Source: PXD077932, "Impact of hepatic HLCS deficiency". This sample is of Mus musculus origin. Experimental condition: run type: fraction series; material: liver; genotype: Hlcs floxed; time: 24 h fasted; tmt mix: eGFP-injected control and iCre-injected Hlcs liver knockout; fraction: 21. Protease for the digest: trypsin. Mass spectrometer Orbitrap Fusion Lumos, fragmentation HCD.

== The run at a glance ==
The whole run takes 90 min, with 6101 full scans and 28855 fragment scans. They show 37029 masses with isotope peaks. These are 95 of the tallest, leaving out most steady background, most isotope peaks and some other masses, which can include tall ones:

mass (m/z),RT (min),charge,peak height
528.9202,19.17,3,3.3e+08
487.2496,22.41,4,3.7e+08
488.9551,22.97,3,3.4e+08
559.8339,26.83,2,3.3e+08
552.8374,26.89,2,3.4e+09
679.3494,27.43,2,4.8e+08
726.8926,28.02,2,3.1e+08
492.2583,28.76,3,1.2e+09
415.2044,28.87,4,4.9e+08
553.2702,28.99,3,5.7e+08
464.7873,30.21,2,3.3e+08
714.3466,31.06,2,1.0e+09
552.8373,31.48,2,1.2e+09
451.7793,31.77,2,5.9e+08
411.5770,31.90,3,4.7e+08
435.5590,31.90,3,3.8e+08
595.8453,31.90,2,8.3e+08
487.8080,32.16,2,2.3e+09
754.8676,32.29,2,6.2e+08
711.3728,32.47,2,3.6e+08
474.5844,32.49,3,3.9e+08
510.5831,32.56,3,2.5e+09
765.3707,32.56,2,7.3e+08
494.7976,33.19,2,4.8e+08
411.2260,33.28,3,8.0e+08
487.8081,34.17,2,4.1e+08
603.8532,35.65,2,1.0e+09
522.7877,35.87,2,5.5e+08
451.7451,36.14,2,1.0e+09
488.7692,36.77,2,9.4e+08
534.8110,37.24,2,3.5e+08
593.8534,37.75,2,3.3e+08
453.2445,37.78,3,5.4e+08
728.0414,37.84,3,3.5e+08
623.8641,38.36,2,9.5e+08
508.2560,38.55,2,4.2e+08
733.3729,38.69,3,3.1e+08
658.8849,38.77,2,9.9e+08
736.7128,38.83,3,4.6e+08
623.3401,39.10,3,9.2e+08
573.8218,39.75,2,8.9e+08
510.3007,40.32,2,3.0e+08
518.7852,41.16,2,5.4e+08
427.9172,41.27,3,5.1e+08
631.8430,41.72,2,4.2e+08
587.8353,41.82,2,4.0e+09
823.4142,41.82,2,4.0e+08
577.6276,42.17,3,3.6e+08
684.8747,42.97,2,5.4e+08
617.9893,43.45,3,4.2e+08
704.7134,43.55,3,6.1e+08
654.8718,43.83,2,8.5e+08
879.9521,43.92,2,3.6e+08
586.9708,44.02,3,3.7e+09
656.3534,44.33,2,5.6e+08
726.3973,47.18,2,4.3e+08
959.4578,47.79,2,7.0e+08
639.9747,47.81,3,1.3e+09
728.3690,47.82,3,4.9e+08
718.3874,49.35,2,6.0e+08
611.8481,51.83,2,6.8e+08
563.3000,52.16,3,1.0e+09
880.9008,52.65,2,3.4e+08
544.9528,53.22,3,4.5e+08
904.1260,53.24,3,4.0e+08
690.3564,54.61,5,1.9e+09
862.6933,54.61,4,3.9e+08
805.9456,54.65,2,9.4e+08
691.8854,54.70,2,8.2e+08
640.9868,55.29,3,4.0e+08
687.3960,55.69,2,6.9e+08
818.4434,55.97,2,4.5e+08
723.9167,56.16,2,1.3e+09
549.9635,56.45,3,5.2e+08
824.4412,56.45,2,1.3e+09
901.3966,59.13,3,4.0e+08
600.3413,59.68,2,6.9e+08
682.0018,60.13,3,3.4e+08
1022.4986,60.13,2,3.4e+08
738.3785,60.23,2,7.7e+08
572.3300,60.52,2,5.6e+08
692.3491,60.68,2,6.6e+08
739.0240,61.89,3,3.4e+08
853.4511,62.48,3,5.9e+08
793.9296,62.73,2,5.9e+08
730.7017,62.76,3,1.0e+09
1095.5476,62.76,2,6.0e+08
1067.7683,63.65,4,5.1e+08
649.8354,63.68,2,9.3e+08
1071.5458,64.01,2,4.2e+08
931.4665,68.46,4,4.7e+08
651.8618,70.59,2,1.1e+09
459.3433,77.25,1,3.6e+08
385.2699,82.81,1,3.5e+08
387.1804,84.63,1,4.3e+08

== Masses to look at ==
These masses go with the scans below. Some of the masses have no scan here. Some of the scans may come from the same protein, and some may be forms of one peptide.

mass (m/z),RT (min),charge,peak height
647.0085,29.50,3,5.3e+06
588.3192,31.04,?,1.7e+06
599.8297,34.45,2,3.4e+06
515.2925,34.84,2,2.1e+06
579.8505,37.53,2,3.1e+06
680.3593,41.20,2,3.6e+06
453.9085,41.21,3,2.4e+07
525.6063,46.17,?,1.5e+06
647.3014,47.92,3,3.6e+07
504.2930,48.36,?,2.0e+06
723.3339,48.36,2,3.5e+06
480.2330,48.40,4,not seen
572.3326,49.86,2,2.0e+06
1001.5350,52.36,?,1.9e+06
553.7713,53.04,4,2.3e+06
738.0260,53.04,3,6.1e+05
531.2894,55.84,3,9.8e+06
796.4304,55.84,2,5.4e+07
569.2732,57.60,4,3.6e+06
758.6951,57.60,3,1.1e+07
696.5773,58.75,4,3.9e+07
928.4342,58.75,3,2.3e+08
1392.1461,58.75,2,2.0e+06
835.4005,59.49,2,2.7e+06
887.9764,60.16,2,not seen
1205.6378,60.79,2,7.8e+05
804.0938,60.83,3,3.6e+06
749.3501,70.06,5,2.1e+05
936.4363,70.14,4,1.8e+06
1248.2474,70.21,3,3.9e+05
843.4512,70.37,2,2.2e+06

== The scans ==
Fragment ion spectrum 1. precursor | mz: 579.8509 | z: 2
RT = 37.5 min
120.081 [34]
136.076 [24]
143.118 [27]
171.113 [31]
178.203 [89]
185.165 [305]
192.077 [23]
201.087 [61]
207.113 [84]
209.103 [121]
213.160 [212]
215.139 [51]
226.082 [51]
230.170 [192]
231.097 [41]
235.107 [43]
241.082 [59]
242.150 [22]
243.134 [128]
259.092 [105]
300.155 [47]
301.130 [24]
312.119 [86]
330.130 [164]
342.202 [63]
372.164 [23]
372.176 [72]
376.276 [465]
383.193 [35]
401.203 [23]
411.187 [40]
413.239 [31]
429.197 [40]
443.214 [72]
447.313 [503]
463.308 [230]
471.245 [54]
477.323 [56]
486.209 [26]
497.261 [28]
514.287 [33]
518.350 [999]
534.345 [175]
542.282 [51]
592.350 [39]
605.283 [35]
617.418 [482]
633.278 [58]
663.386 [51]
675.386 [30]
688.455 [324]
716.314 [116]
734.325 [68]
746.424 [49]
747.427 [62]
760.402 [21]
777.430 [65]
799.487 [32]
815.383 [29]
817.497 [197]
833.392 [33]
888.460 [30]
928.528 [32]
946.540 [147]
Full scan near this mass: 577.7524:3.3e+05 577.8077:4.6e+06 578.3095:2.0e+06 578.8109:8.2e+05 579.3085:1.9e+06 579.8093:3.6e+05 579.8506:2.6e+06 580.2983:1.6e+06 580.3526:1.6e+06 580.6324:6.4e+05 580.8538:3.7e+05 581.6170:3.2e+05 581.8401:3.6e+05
Candidate: VLEEAVAAK[TMT6plex] (firm)
Protein: Translation initiation factor eIF2B subunit alpha (Eif2b1, Q99LC8)
Fragment assignments: AV-28 internal = 143.118, AV internal = 171.113, a2 = 185.165, EA internal = 201.087, b2 = 213.160, LE-28 internal = 215.139, cleaved tag = 230.170, EE-28 internal = 231.097, EE-18 internal = 241.082, AVA internal = 242.150, LE internal = 243.134, EE internal = 259.092, EAV internal = 300.155, EEA-18 internal = 312.119, EEA internal = 330.130, b3 = 342.202, LEE internal = 372.176, y1 = 376.276, EEAV internal = 429.197, LEEA internal = 443.214, y2 = 447.313, b4 = 471.245, a5 = 514.287, y3 = 518.350, b5 = 542.282, y4 = 617.418, y5 = 688.455, y6-18 = 799.487, y6 = 817.497, y7-18 = 928.528, y7 = 946.540

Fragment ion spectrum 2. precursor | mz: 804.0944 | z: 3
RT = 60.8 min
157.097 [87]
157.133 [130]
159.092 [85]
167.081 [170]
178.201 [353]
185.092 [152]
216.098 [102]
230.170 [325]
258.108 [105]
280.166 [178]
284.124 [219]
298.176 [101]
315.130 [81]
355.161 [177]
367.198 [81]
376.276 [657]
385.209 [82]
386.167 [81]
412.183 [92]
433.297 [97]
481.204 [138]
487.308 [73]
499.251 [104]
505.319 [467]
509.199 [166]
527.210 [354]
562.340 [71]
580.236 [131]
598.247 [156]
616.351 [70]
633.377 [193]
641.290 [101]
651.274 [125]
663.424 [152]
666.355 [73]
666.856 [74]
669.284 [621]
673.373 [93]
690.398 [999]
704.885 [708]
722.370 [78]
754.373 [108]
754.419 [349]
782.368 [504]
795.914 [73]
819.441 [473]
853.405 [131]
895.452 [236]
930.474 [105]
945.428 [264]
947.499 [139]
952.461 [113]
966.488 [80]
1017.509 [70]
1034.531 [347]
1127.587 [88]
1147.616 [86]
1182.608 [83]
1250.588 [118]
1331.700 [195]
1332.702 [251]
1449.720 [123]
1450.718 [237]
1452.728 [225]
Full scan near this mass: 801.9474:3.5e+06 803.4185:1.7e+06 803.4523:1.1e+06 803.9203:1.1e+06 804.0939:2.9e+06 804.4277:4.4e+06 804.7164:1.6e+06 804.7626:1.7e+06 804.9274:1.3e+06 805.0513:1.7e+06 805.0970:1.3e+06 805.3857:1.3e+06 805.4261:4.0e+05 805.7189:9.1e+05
Candidate: AIPGEAGDAAILPSLSQEGQEK[TMT6plex] (firm)
Protein: Regulator of microtubule dynamics protein 3 (Rmdn3, Q3UJU9)
Fragment assignments: a2 = 157.133, cleaved tag = 230.170, GEA internal = 258.108, LPS-18 internal = 280.166, PGE internal = 284.124, LPS internal = 298.176, QEG internal = 315.130, PGEA internal = 355.161, y1 = 376.276, PSLS internal = 385.209, PGEAG internal = 412.183, y2-18 = 487.308, y2 = 505.319, PGEAGD internal = 527.210, y3-17 = 616.351, y3 = 633.377, y10^2+ = 666.355, y10^2+ M+1 = 666.856, y4-17 = 673.373, y4 = 690.398, a9 = 754.373, b9 = 782.368, y5 = 819.441, b10 = 853.405, y6-17 = 930.474, y6 = 947.499, b11 = 966.488, y7-17 = 1017.509, y7 = 1034.531, y8 = 1147.616, y10 = 1331.700, y10 M+1 = 1332.702

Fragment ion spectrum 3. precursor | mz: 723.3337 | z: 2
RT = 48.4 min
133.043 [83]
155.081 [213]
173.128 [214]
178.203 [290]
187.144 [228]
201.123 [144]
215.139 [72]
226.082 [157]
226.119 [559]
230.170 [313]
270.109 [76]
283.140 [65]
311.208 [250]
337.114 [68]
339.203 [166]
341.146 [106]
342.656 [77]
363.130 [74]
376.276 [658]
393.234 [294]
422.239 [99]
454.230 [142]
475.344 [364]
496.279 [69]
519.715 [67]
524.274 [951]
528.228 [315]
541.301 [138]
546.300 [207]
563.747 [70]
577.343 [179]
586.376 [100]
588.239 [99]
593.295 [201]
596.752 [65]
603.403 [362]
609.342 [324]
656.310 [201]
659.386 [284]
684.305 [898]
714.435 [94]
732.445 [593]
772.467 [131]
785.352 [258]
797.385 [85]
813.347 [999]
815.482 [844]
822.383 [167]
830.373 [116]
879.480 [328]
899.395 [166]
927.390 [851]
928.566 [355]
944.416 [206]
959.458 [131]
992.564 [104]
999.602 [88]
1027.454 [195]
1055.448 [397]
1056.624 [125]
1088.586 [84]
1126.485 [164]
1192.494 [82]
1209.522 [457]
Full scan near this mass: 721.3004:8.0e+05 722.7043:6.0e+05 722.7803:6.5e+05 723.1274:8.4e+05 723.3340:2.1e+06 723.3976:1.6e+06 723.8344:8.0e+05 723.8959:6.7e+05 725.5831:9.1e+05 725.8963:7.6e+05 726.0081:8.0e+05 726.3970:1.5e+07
Candidate: [TMT6plex]-YMC[Carbamidomethyl]ENQATIS (firm)
Protein: Albumin (Alb, P07724)
Fragment assignments: Imm-C(cam) = 133.043, y2-18 = 201.123, cleaved tag = 230.170, b1 = 393.234, a2 = 496.279, b2 = 524.274, a3 = 656.310, b3 = 684.305, a4 = 785.352, b4 = 813.347, a5 = 899.395, b5 = 927.390, a6 = 1027.454, b6 = 1055.448, b7 = 1126.485, b8-18 = 1209.522

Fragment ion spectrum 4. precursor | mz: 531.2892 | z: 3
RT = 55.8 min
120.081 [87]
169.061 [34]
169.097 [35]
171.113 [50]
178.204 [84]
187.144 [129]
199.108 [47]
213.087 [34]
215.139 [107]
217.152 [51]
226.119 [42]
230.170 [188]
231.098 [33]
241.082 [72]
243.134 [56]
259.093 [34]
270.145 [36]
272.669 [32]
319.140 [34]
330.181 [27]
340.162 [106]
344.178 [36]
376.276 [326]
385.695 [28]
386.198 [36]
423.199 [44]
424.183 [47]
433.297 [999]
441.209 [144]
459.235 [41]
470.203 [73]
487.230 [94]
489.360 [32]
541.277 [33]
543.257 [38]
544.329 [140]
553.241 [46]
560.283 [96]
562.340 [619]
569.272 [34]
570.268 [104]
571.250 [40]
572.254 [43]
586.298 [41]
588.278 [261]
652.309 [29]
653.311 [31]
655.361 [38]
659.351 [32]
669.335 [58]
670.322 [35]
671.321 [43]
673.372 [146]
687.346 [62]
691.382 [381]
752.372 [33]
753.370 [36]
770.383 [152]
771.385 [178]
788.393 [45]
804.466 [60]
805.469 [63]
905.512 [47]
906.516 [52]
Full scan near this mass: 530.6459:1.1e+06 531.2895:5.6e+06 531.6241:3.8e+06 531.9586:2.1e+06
Candidate: TPAGNFVTLEEGK[TMT6plex] (firm)
Protein: Nicotinamide phosphoribosyltransferase (Nampt, Q99KQ4)
Fragment assignments: Imm-F = 120.081, PA internal = 169.097, a2 = 171.113, TL-28 internal = 187.144, b2 = 199.108, TL internal = 215.139, y2^2+ = 217.152, PAG internal = 226.119, cleaved tag = 230.170, EE-28 internal = 231.098, EE-18 internal = 241.082, LE internal = 243.134, EE internal = 259.093, b3 = 270.145, y3-18^2+ = 272.669, GNF internal = 319.140, PAGN internal = 340.162, y1 = 376.276, b5-18 = 423.199, b5-17 = 424.183, y2 = 433.297, b5 = 441.209, PAGNF internal = 487.230, y3-18 = 544.329, a6 = 560.283, y3 = 562.340, b6-18 = 570.268, b6-17 = 571.250, PAGNFV internal = 586.298, b6 = 588.278, a7 = 659.351, b7-18 = 669.335, b7-17 = 670.322, y4-18 = 673.372, b7 = 687.346, y4 = 691.382, b8-18 = 770.383, b8 = 788.393, y5 = 804.466, y6 = 905.512, y6 M+1 = 906.516

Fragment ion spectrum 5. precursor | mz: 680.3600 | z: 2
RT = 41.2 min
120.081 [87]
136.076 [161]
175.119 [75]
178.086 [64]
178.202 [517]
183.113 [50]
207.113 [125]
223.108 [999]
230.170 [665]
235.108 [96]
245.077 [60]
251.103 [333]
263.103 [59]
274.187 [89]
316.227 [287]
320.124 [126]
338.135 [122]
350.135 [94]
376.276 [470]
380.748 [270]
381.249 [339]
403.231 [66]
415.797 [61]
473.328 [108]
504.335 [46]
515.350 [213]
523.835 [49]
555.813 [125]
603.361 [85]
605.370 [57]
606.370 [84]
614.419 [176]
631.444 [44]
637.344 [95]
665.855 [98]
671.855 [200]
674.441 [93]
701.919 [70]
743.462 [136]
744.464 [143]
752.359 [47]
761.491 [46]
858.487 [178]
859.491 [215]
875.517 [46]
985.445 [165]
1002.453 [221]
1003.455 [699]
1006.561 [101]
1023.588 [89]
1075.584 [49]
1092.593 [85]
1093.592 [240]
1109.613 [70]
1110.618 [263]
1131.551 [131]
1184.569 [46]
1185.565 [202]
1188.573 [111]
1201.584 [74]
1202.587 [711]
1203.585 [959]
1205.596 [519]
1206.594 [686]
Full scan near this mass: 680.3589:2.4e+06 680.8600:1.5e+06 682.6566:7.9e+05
Candidate: SYSFDEVRK[TMT6plex] (firm)
Protein: Nicotinamide phosphoribosyltransferase (Nampt, Q99KQ4)
Fragment assignments: Imm-F = 120.081, Imm-Y = 136.076, a2 = 223.108, cleaved tag = 230.170, b2 = 251.103, b3-18 = 320.124, b3 = 338.135, SFD internal = 350.135, y1 = 376.276, y4^2+ = 380.748, y2-17 = 515.350, y3-17 = 614.419, y3 = 631.444, y4-17 = 743.462, y5-17 = 858.487, y5 = 875.517, y7-17 = 1092.593, y7 = 1109.613

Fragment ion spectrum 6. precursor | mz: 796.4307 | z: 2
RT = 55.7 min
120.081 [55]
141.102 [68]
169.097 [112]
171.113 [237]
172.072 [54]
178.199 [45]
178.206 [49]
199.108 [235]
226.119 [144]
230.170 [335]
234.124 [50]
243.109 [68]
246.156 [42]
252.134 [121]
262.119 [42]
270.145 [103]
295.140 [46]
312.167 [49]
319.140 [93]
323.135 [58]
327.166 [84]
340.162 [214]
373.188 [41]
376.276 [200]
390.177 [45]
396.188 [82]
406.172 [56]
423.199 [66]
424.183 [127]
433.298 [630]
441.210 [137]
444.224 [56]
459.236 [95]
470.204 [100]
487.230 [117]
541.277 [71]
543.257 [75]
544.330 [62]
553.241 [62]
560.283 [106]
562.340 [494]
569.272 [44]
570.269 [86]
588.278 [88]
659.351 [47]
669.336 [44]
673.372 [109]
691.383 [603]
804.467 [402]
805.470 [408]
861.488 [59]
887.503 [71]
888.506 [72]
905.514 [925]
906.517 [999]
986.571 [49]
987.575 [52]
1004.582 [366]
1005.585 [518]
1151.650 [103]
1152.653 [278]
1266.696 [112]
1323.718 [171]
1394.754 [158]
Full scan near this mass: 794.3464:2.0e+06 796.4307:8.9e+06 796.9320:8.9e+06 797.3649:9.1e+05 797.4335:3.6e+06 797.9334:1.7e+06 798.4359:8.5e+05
The same neutral mass as scan 4, at another charge and at about the same time. Recurring here: that scan's b5, b6, y1, y2, y3, y4, y5 and y6.
Candidate: TPAGNFVTLEEGK[TMT6plex] (firm)
Protein: Nicotinamide phosphoribosyltransferase (Nampt, Q99KQ4)
Fragment assignments: Imm-F = 120.081, PA-28 internal = 141.102, PA internal = 169.097, a2 = 171.113, GN internal = 172.072, b2 = 199.108, PAG internal = 226.119, cleaved tag = 230.170, NF-28 internal = 234.124, AGN internal = 243.109, b3-18 = 252.134, NF internal = 262.119, b3 = 270.145, GNF internal = 319.140, b4 = 327.166, PAGN internal = 340.162, y1 = 376.276, AGNF internal = 390.177, b5-18 = 423.199, b5-17 = 424.183, y2 = 433.298, b5 = 441.210, PAGNF internal = 487.230, y3-18 = 544.330, a6 = 560.283, y3 = 562.340, b6-18 = 570.269, b6 = 588.278, b7-18 = 669.336, y4-18 = 673.372, y4 = 691.383, y5 = 804.467, y5 M+1 = 805.470, y6-18 = 887.503, y6-18 M+1 = 888.506, y6 = 905.514, y6 M+1 = 906.517, y7-18 = 986.571, y7-18 M+1 = 987.575, y7 = 1004.582, y8 = 1151.650

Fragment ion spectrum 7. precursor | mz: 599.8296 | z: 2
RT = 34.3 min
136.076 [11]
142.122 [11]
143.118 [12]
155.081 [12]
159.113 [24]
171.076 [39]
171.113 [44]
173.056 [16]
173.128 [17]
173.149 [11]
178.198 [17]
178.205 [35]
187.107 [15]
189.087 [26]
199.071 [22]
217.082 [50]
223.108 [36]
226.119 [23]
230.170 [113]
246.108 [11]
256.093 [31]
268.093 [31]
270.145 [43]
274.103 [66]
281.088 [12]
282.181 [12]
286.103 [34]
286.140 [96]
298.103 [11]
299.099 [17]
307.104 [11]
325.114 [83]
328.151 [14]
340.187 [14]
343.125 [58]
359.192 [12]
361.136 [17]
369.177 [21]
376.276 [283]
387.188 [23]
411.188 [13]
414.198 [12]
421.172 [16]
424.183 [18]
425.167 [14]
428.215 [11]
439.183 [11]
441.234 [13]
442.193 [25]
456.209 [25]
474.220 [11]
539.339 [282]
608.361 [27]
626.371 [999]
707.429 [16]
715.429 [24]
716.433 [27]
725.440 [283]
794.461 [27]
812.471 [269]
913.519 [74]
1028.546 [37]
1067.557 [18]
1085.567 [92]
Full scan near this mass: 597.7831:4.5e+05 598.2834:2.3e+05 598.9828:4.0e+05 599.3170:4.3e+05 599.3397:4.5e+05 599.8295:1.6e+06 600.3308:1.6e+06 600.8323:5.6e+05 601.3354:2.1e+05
Candidate: IGDTSVSYK[TMT6plex] (firm)
Protein: Lamin-B1 (Lmnb1, P14733)
Fragment assignments: Imm-Y = 136.076, a2 = 143.118, SV-28 internal = 159.113, TS-18 internal = 171.076, b2 = 171.113, GD internal = 173.056, SV internal = 187.107, TS internal = 189.087, DT-18 internal = 199.071, DT internal = 217.082, cleaved tag = 230.170, GDT-18 internal = 256.093, GDT internal = 274.103, b3 = 286.140, a4 = 359.192, GDTS internal = 361.136, b4-18 = 369.177, y1 = 376.276, b4 = 387.188, b5-18 = 456.209, b5 = 474.220, y2 = 539.339, y3-18 = 608.361, y3 = 626.371, y4-18 = 707.429, y4 = 725.440, y5-18 = 794.461, y5 = 812.471, y6 = 913.519, y7 = 1028.546, y8-18 = 1067.557, y8 = 1085.567

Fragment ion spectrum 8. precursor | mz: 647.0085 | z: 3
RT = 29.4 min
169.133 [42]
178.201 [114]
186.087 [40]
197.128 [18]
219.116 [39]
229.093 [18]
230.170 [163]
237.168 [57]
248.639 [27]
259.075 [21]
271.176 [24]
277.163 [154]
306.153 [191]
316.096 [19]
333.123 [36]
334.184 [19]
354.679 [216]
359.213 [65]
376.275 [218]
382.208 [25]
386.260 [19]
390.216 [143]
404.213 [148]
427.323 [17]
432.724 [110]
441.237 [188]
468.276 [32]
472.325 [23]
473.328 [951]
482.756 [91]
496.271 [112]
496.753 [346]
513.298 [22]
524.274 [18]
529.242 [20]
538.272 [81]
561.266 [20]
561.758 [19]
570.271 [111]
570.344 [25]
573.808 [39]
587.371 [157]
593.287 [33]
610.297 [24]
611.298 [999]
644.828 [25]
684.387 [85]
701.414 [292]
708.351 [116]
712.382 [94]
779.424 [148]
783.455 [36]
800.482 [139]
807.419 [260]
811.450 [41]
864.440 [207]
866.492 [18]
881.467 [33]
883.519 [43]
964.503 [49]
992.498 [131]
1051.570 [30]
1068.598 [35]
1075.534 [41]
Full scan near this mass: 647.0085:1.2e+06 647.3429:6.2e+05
Candidate: [TMT6plex]-EHDPVGQM[Oxidation]VNNPK[TMT6plex] (firm)
Protein: Exportin-2 (Cse1l, Q9ERK4)
Fragment assignments: PV-28 internal = 169.133, GQ internal = 186.087, PV internal = 197.128, NN internal = 229.093, cleaved tag = 230.170, y2^2+ = 237.168, b2^2+ = 248.639, b3^2+ = 306.153, GQM[Oxidation] internal = 333.123, b4^2+ = 354.679, b1 = 359.213, y1 = 376.275, PVGQ internal = 382.208, b5^2+ = 404.213, b6^2+ = 432.724, a2 = 468.276, y2 = 473.328, b2 = 496.271, b7^2+ = 496.753, PVGQM[Oxidation] internal = 529.242, b8-18^2+ = 561.266, b8-17^2+ = 561.758, b8^2+ = 570.271, y3-17 = 570.344, y3 = 587.371, b3-18 = 593.287, b3 = 611.298, y4-17 = 684.387, y4 = 701.414, b4 = 708.351, a5 = 779.424, y5-17 = 783.455, y5 = 800.482, b5 = 807.419, b6 = 864.440, y6-64 = 883.519, a7 = 964.503, b7 = 992.498, y8-64 = 1068.598, b8-64 = 1075.534

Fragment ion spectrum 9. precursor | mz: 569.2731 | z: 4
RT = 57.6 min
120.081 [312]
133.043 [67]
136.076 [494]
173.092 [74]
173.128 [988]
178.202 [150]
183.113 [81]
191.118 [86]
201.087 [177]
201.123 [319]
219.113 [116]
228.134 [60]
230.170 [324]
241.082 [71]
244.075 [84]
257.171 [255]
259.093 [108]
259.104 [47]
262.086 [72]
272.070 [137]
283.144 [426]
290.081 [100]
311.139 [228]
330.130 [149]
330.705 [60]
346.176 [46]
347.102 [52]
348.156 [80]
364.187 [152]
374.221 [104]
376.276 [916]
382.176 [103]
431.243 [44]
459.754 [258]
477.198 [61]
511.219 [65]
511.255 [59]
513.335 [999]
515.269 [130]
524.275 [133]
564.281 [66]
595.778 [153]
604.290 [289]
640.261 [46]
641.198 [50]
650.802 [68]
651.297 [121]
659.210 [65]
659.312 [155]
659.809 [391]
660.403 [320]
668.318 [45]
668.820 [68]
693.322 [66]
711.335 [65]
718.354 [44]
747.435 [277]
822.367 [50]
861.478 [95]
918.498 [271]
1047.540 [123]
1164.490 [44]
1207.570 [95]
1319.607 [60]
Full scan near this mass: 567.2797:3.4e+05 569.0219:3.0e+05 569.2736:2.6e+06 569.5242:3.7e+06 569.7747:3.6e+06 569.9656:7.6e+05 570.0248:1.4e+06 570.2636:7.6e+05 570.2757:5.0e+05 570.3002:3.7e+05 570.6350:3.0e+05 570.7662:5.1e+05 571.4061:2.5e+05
Candidate: TVYFAEEVQC[Carbamidomethyl]EGNSFHK[TMT6plex] (firm)
Protein: Cysteine and glycine-rich protein 1 (Csrp1, P97315)
Fragment assignments: Imm-F = 120.081, Imm-C(cam) = 133.043, Imm-Y = 136.076, AE-28 internal = 173.092, a2 = 173.128, b2-18 = 183.113, FA-28 internal = 191.118, AE internal = 201.087, b2 = 201.123, FA internal = 219.113, VQ internal = 228.134, cleaved tag = 230.170, EE-18 internal = 241.082, y2^2+ = 257.171, EE internal = 259.093, GNS internal = 259.104, C[Carbamidomethyl]E-28 internal = 262.086, C[Carbamidomethyl]E-18 internal = 272.070, YF-28 internal = 283.144, C[Carbamidomethyl]E internal = 290.081, YF internal = 311.139, AEE internal = 330.130, y3^2+ = 330.705, b3-18 = 346.176, C[Carbamidomethyl]EG internal = 347.102, FAE internal = 348.156, b3 = 364.187, y4^2+ = 374.221, y1 = 376.276, YFA internal = 382.176, y5^2+ = 431.243, y6^2+ = 459.754, FAEE internal = 477.198, YFAE internal = 511.219, b4 = 511.255, y2 = 513.335, y7-18^2+ = 515.269, y7^2+ = 524.275, b5-18 = 564.281, y8-17^2+ = 595.778, y8^2+ = 604.290, y9-18^2+ = 659.312, y9-17^2+ = 659.809, y3 = 660.403, y9^2+ = 668.318, y9^2+ M+1 = 668.820, b6-18 = 693.322, b6 = 711.335, y4 = 747.435, b7-18 = 822.367, y5 = 861.478, y6 = 918.498, y7 = 1047.540, y8 = 1207.570

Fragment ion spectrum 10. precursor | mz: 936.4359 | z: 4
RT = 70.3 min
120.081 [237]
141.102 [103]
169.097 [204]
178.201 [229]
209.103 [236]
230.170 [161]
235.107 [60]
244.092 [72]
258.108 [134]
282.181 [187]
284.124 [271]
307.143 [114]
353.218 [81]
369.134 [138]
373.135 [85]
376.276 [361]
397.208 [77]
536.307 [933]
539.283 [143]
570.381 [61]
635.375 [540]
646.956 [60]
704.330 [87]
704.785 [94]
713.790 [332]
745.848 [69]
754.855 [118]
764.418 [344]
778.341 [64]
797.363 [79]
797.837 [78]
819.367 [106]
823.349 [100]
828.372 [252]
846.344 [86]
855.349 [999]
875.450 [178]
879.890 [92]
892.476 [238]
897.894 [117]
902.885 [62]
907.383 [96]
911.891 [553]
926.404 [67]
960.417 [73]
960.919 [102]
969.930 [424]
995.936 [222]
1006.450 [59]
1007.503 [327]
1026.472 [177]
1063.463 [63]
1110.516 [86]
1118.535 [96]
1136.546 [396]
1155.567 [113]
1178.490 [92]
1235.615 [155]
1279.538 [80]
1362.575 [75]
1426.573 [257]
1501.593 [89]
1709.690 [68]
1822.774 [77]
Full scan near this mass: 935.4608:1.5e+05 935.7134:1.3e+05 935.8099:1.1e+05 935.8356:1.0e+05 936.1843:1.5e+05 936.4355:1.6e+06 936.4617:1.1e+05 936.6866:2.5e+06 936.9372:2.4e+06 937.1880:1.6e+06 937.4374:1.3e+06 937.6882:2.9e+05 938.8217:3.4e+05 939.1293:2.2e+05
Candidate: AHC[Carbamidomethyl]LSEVEHDTM[Oxidation]PADLPAIAADFVEDQEVC[Carbamidomethyl]K[TMT6plex] (firm)
Protein: Albumin (Alb, P07724)
Fragment assignments: Imm-F = 120.081, PA-28 internal = 141.102, PA internal = 169.097, b2 = 209.103, cleaved tag = 230.170, DQ internal = 244.092, QE internal = 258.108, LPA internal = 282.181, PAD internal = 284.124, PAIA internal = 353.218, b3 = 369.134, EDQ internal = 373.135, y1 = 376.276, PADL internal = 397.208, y2 = 536.307, PAIAAD internal = 539.283, y3 = 635.375, b12-18^2+ = 704.785, b12^2+ = 713.790, y4 = 764.418, b7 = 797.363, b14^2+ = 797.837, b15-18^2+ = 846.344, b15^2+ = 855.349, y5-17 = 875.450, y5 = 892.476, b16-18^2+ = 902.885, b16^2+ = 911.891, b8 = 926.404, b17^2+ = 960.417, b17^2+ M+1 = 960.919, b18^2+ = 995.936, y6 = 1007.503, b9 = 1063.463, y7-18 = 1118.535, y7 = 1136.546, b10 = 1178.490, y8 = 1235.615, b11 = 1279.538, b12-64 = 1362.575, b12 = 1426.573, b15 = 1709.690, b16 = 1822.774

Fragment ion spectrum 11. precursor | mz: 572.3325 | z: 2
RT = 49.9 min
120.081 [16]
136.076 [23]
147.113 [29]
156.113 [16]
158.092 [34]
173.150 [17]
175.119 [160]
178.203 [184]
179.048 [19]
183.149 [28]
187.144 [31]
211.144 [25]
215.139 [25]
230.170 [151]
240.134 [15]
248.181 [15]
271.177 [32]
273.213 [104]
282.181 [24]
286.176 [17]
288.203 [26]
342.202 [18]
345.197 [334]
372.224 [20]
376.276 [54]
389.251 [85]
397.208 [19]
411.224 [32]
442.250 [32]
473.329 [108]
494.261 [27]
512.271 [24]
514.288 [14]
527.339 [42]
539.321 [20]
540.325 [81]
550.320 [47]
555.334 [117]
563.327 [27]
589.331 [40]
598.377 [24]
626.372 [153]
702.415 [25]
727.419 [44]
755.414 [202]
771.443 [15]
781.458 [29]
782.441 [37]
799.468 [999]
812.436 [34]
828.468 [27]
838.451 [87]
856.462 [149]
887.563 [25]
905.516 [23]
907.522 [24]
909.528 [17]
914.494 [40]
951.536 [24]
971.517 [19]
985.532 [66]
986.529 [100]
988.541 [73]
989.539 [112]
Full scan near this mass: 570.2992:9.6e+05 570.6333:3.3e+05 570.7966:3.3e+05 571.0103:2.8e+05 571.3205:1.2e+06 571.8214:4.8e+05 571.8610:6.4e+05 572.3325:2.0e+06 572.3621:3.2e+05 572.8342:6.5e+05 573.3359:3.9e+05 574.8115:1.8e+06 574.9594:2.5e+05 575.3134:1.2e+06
Candidate: [TMT6plex]-DPLAETIR (firm)
Protein: Murinoglobulin-2 (Mug2, P28666)
Fragment assignments: y1-17 = 158.092, y1 = 175.119, PL-28 internal = 183.149, TI-28 internal = 187.144, PL internal = 211.144, TI internal = 215.139, cleaved tag = 230.170, y2-17 = 271.177, PLA internal = 282.181, y2 = 288.203, b1 = 345.197, y3-17 = 372.224, y3 = 389.251, PLAE internal = 411.224, b2 = 442.250, PLAET internal = 512.271, a3 = 527.339, b3 = 555.334, precursor-18^2+ = 563.327, y5 = 589.331, a4 = 598.377, b4 = 626.372, y6 = 702.415, a5 = 727.419, b5 = 755.414, y7-18 = 781.458, y7-17 = 782.441, y7 = 799.468, a6 = 828.468, b6-18 = 838.451, b6 = 856.462, b7-18 = 951.536

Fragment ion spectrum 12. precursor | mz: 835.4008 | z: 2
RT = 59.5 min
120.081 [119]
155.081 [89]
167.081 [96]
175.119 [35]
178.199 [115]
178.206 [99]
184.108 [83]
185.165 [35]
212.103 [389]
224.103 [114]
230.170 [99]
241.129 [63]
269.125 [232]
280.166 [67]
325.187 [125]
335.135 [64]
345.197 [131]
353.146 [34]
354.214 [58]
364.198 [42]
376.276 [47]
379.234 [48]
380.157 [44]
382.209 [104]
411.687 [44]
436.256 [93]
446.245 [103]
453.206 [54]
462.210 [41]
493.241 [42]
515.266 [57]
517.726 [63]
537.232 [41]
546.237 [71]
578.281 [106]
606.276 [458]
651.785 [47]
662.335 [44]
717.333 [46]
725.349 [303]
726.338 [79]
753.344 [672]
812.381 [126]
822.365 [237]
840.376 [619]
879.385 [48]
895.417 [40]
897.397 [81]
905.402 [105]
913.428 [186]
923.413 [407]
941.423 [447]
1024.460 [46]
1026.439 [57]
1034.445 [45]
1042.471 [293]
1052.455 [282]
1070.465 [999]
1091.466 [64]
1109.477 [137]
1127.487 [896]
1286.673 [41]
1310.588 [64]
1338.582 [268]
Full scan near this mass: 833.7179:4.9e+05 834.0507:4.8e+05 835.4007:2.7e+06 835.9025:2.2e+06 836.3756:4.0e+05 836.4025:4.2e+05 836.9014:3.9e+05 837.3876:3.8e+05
Candidate: [TMT6plex]-DTC[Carbamidomethyl]FSTEGPNLVT (firm)
Protein: Albumin (Alb, P07724)
Fragment assignments: Imm-F = 120.081, GP internal = 155.081, PN-28 internal = 184.108, PN internal = 212.103, cleaved tag = 230.170, GPN internal = 269.125, PNL internal = 325.187, b1 = 345.197, GPNL internal = 382.209, b2 = 446.245, a3 = 578.281, b3 = 606.276, a4 = 725.349, b4 = 753.344, a5 = 812.381, b5-18 = 822.365, b5 = 840.376, a6 = 913.428, b6-18 = 923.413, b6 = 941.423, a7 = 1042.471, b7-18 = 1052.455, b7 = 1070.465, b8-18 = 1109.477, b8 = 1127.487, a10 = 1310.588, b10 = 1338.582

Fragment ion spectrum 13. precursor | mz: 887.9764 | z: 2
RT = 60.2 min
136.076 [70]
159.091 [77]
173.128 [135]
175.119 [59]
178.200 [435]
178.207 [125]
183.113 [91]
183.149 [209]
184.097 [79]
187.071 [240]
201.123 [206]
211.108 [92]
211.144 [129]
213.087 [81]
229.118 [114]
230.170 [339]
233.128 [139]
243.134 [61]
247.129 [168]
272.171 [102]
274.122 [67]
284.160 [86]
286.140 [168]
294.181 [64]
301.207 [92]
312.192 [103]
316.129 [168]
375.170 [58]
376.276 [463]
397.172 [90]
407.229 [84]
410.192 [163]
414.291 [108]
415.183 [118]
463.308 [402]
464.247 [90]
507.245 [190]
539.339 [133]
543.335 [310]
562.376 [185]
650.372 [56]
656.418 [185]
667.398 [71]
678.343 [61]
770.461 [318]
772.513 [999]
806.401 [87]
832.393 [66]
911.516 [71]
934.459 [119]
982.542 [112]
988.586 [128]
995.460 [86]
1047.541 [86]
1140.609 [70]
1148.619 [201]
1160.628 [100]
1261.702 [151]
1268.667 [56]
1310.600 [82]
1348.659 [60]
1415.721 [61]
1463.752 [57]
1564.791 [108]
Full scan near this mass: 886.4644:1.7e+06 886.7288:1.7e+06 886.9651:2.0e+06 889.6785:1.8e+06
Candidate: EVGEVLC[Carbamidomethyl]TDPLVSK[TMT6plex] (firm)
Protein: Succinate-semialdehyde dehydrogenase, mitochondrial (Aldh5a1, Q8BWF0)
Fragment assignments: a2 = 201.123, b2-18 = 211.108, b2 = 229.118, cleaved tag = 230.170, b3 = 286.140, LC[Carbamidomethyl]T internal = 375.170, y1 = 376.276, b4-18 = 397.172, b4 = 415.183, y2 = 463.308, y3 = 562.376, y5 = 772.513, y7 = 988.586, y8 = 1148.619, y9 = 1261.702

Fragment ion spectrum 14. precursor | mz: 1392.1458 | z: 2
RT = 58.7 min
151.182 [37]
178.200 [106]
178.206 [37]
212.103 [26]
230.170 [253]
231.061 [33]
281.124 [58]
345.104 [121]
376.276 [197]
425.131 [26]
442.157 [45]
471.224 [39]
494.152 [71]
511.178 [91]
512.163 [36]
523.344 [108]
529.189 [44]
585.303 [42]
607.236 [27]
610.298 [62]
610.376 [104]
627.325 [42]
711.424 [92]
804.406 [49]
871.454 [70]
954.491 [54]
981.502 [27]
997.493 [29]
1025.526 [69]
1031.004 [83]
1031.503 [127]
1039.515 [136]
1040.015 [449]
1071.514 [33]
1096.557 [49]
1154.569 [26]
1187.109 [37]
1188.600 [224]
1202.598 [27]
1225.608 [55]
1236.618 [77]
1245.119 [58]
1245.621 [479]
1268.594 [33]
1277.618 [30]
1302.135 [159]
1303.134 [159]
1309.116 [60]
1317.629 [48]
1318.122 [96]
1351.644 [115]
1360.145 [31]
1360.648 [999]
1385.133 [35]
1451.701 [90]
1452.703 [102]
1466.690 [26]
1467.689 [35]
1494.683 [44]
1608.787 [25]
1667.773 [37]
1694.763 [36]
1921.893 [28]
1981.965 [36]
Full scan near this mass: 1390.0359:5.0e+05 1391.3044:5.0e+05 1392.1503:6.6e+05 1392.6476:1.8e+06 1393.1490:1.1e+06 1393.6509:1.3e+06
Candidate: DDNPSLPPFERPEAEAM[Oxidation]C[Carbamidomethyl]TSFK[TMT6plex] (firm)
Protein: Albumin (Alb, P07724)
Fragment assignments: cleaved tag = 230.170, b2 = 231.061, b3 = 345.104, y1 = 376.276, b4-17 = 425.131, b4 = 442.157, b5-18 = 511.178, b5-17 = 512.163, y2 = 523.344, b5 = 529.189, y3 = 610.376, y4 = 711.424, y5 = 871.454, y6-64 = 954.491, y7-64 = 1025.526, y16-64^2+ = 1039.515, y16^2+ = 1071.514, y8-64 = 1154.569, y9-64 = 1225.608, b11 = 1268.594, precursor-64^2+ = 1360.145, y11-64 = 1451.701, y11-64 M+1 = 1452.703, a13 = 1466.690, a13 M+1 = 1467.689, b13 = 1494.683, b15 = 1694.763

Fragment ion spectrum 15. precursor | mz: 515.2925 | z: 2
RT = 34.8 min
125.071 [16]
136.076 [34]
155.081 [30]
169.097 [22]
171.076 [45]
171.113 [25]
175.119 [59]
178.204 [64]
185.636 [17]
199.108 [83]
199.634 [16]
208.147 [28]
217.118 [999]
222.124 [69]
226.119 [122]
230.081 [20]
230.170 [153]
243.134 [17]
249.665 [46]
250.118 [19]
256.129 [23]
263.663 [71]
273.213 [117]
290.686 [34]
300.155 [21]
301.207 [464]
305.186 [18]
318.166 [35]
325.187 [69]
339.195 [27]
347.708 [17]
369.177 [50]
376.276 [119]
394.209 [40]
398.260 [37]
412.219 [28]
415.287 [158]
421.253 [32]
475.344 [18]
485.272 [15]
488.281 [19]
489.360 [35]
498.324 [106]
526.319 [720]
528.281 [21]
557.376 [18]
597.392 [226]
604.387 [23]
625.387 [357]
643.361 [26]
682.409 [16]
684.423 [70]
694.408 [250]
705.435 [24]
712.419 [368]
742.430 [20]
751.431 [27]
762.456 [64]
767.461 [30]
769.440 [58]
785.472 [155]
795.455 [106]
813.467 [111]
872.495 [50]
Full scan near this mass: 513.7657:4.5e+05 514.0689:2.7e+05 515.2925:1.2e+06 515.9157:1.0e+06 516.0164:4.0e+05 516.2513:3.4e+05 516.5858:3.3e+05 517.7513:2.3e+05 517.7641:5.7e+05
Candidate: [TMT6plex]-APQVSTPT (firm)
Protein: Albumin (Alb, P07724)
Fragment assignments: y2-18 = 199.108, y2 = 217.118, PQ internal = 226.119, cleaved tag = 230.170, a1 = 273.213, y3-18 = 300.155, b1 = 301.207, y3 = 318.166, PQV internal = 325.187, b2 = 398.260, PQVS internal = 412.219, a3 = 498.324, b3 = 526.319, a4 = 597.392, b4 = 625.387, a5 = 684.423, b5-18 = 694.408, b5 = 712.419, a6 = 785.472, b6-18 = 795.455, b6 = 813.467

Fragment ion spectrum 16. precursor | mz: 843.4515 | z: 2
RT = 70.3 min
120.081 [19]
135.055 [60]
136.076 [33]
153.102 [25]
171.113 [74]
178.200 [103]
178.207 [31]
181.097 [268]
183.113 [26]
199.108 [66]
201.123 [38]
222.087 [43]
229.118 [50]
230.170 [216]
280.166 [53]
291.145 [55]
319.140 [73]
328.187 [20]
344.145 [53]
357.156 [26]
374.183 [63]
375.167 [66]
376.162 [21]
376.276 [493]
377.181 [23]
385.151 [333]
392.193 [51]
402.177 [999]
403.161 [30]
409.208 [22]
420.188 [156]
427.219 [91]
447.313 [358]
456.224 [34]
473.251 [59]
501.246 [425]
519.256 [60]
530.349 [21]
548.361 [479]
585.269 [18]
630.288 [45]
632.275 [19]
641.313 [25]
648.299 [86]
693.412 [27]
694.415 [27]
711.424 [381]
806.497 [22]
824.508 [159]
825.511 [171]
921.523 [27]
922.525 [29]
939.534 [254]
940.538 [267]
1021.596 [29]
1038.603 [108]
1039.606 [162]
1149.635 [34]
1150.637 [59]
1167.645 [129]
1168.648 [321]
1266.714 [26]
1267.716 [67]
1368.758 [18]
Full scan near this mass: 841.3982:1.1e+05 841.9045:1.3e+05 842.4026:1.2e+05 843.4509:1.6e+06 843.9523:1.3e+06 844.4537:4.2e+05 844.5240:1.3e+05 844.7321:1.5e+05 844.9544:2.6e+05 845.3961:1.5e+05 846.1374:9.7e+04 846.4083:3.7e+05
Candidate: unidentified

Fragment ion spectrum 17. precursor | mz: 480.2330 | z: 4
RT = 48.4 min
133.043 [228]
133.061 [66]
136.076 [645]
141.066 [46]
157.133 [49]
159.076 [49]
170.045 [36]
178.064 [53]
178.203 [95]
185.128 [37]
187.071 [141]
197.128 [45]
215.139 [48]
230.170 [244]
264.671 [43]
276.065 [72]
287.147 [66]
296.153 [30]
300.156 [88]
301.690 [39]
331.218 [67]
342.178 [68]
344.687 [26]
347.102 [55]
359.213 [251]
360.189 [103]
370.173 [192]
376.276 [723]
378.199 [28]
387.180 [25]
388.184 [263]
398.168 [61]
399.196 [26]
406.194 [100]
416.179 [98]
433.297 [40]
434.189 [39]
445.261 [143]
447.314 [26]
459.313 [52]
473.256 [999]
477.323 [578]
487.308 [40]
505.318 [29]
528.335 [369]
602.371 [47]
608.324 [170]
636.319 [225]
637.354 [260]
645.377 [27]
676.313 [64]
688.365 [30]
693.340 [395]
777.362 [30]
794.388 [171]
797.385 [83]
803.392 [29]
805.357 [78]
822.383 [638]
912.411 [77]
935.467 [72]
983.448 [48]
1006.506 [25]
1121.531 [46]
Candidate: [TMT6plex]-ENYGELADC[Carbamidomethyl]C[Carbamidomethyl]TK[TMT6plex] (firm)
Protein: Albumin (Alb, P07724)
Fragment assignments: Imm-C(cam) = 133.043, Imm-Y = 136.076, LA-28 internal = 157.133, GE-28 internal = 159.076, LA internal = 185.128, GE internal = 187.071, cleaved tag = 230.170, DC[Carbamidomethyl] internal = 276.065, GEL internal = 300.156, a1 = 331.218, ADC[Carbamidomethyl] internal = 347.102, b1 = 359.213, y1 = 376.276, y4^2+ = 399.196, a2 = 445.261, y2-18 = 459.313, b2 = 473.256, y2 = 477.323, a3 = 608.324, b3 = 636.319, y3 = 637.354, b4-17 = 676.313, b4 = 693.340, a5 = 794.388, y4 = 797.385, b5-17 = 805.357, b5 = 822.383, y5 = 912.411, b6 = 935.467, y6 = 983.448, b7 = 1006.506, b8 = 1121.531

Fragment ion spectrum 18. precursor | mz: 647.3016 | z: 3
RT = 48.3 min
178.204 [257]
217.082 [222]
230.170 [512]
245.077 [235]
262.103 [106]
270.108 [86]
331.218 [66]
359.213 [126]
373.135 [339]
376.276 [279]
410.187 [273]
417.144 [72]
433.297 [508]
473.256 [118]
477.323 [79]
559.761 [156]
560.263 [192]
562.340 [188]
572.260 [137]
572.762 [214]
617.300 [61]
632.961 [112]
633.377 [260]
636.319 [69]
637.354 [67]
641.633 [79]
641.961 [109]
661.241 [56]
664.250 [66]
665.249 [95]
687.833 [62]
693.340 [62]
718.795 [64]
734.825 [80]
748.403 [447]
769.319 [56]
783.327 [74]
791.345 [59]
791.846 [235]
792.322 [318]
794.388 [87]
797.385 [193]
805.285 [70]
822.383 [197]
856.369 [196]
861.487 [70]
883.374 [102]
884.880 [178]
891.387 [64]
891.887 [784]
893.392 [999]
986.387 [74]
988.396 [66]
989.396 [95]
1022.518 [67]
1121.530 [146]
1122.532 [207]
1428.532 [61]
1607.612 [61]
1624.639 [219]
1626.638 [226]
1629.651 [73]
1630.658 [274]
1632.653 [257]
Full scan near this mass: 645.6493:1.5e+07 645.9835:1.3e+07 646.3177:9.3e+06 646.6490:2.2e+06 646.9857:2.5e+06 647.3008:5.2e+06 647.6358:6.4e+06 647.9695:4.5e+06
Candidate: [TMT6plex]-ENYGELADC[Carbamidomethyl]C[Carbamidomethyl]TK[TMT6plex], carrying a sodium ion in place of a proton (+21.982 Da) at an undetermined site (tentative)
Protein: Albumin (Alb, P07724), if the peptide is right
Fragment assignments: cleaved tag = 230.170, a1 = 331.218, b1 = 359.213, y1 = 376.276, b2 = 473.256, y2 = 477.323, y7^2+ = 559.761, y7^2+ M+1 = 560.263, b3 = 636.319, y3 = 637.354, b4 = 693.340, y11^2+ = 791.345, a5 = 794.388, y4 = 797.385, b5 = 822.383, y6-17 = 988.396

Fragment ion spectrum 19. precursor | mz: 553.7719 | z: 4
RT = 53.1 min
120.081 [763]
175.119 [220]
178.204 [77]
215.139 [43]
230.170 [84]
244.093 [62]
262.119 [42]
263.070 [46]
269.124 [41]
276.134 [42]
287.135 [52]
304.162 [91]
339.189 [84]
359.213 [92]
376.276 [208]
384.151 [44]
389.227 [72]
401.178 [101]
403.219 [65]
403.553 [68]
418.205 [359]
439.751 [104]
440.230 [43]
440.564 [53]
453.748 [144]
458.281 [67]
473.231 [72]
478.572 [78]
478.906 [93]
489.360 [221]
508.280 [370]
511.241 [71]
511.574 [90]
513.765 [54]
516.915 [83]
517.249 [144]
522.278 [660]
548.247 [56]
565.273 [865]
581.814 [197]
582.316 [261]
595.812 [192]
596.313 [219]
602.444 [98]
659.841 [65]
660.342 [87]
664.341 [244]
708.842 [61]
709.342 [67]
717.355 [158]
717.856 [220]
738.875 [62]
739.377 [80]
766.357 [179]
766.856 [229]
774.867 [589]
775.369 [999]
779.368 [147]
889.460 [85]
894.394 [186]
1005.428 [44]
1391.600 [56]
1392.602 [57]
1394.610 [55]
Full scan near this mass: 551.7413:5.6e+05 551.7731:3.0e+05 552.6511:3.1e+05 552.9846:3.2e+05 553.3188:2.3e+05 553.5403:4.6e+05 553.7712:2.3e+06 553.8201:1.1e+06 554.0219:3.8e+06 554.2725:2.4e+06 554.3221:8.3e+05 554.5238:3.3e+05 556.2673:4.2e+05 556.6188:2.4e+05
Candidate: [TMT6plex]-EVYREHFQDDVFNER (firm)
Protein: Nicotinamide phosphoribosyltransferase (Nampt, Q99KQ4)
Fragment assignments: Imm-F = 120.081, y1 = 175.119, cleaved tag = 230.170, QD internal = 244.093, FN internal = 262.119, FQ internal = 276.134, y2-17 = 287.135, y2 = 304.162, b1 = 359.213, b4^2+ = 389.227, y3-17 = 401.178, y3 = 418.205, b8^3+ = 440.230, b8^3+ M+1 = 440.564, b5^2+ = 453.748, b2 = 458.281, b9^3+ = 478.572, b9^3+ M+1 = 478.906, b6-17^2+ = 513.765, b10^3+ = 516.915, b10^3+ M+1 = 517.249, b6^2+ = 522.278, y4-17 = 548.247, y4 = 565.273, b7^2+ = 595.812, b7^2+ M+1 = 596.313, b8^2+ = 659.841, b8^2+ M+1 = 660.342, y5 = 664.341, b9-17^2+ = 708.842, b9-17^2+ M+1 = 709.342, b9^2+ = 717.355, b9^2+ M+1 = 717.856, b10-17^2+ = 766.357, b10-17^2+ M+1 = 766.856, b10^2+ = 774.867, b10^2+ M+1 = 775.369, y6 = 779.368, b5-17 = 889.460, y7 = 894.394, y8-17 = 1005.428

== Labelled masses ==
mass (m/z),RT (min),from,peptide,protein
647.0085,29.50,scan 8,[TMT6plex]-EHDPVGQM[Oxidation]VNNPK[TMT6plex],Cse1l
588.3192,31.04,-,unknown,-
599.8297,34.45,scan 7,IGDTSVSYK[TMT6plex],Lmnb1
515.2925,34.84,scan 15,[TMT6plex]-APQVSTPT,Alb
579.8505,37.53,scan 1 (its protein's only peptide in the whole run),VLEEAVAAK[TMT6plex],Eif2b1 (rests on one peptide)
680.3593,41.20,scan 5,SYSFDEVRK[TMT6plex],Nampt
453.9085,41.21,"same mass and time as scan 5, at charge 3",SYSFDEVRK[TMT6plex],Nampt
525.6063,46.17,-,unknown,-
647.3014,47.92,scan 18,[TMT6plex]-ENYGELADC[Carbamidomethyl]C[Carbamidomethyl]TK[TMT6plex] with a sodium ion in place of a proton (+21.982 Da) (unlocalised) (only a guess),"Alb, if the peptide is right"
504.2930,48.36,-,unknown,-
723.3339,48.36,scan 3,[TMT6plex]-YMC[Carbamidomethyl]ENQATIS,Alb
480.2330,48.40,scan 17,[TMT6plex]-ENYGELADC[Carbamidomethyl]C[Carbamidomethyl]TK[TMT6plex],Alb
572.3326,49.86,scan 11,[TMT6plex]-DPLAETIR,Mug2
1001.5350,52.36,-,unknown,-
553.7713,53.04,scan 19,[TMT6plex]-EVYREHFQDDVFNER,Nampt
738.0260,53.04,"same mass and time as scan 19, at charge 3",[TMT6plex]-EVYREHFQDDVFNER,Nampt
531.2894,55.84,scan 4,TPAGNFVTLEEGK[TMT6plex],Nampt
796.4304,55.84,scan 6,TPAGNFVTLEEGK[TMT6plex],Nampt
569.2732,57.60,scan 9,TVYFAEEVQC[Carbamidomethyl]EGNSFHK[TMT6plex],Csrp1
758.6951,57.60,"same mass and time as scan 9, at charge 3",TVYFAEEVQC[Carbamidomethyl]EGNSFHK[TMT6plex],Csrp1
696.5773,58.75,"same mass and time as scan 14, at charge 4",DDNPSLPPFERPEAEAM[Oxidation]C[Carbamidomethyl]TSFK[TMT6plex],Alb
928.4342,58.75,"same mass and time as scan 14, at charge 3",DDNPSLPPFERPEAEAM[Oxidation]C[Carbamidomethyl]TSFK[TMT6plex],Alb
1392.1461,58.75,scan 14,DDNPSLPPFERPEAEAM[Oxidation]C[Carbamidomethyl]TSFK[TMT6plex],Alb
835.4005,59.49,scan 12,[TMT6plex]-DTC[Carbamidomethyl]FSTEGPNLVT,Alb
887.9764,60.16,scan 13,EVGEVLC[Carbamidomethyl]TDPLVSK[TMT6plex],Aldh5a1
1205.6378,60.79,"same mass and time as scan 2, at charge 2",AIPGEAGDAAILPSLSQEGQEK[TMT6plex],Rmdn3
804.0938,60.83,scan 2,AIPGEAGDAAILPSLSQEGQEK[TMT6plex],Rmdn3
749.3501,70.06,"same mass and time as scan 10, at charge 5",AHC[Carbamidomethyl]LSEVEHDTM[Oxidation]PADLPAIAADFVEDQEVC[Carbamidomethyl]K[TMT6plex],Alb
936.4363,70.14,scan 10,AHC[Carbamidomethyl]LSEVEHDTM[Oxidation]PADLPAIAADFVEDQEVC[Carbamidomethyl]K[TMT6plex],Alb
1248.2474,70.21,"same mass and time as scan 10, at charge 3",AHC[Carbamidomethyl]LSEVEHDTM[Oxidation]PADLPAIAADFVEDQEVC[Carbamidomethyl]K[TMT6plex],Alb
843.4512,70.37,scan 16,unknown,-

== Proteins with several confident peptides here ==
- Scans 3, 10, 12, 14, 15 and 17: 6 peptides of Albumin (Alb, P07724). These scans cover residues 106-117, 131-152, 287-296, 311-341, 439-446 and 589-601 of its 608 residues. Scan 18 may belong here too.
- Scans 4, 5, 6 and 19: 3 peptides of Nicotinamide phosphoribosyltransferase (Nampt, Q99KQ4). These scans cover residues 85-99, 435-447 and 470-478 of its 491 residues.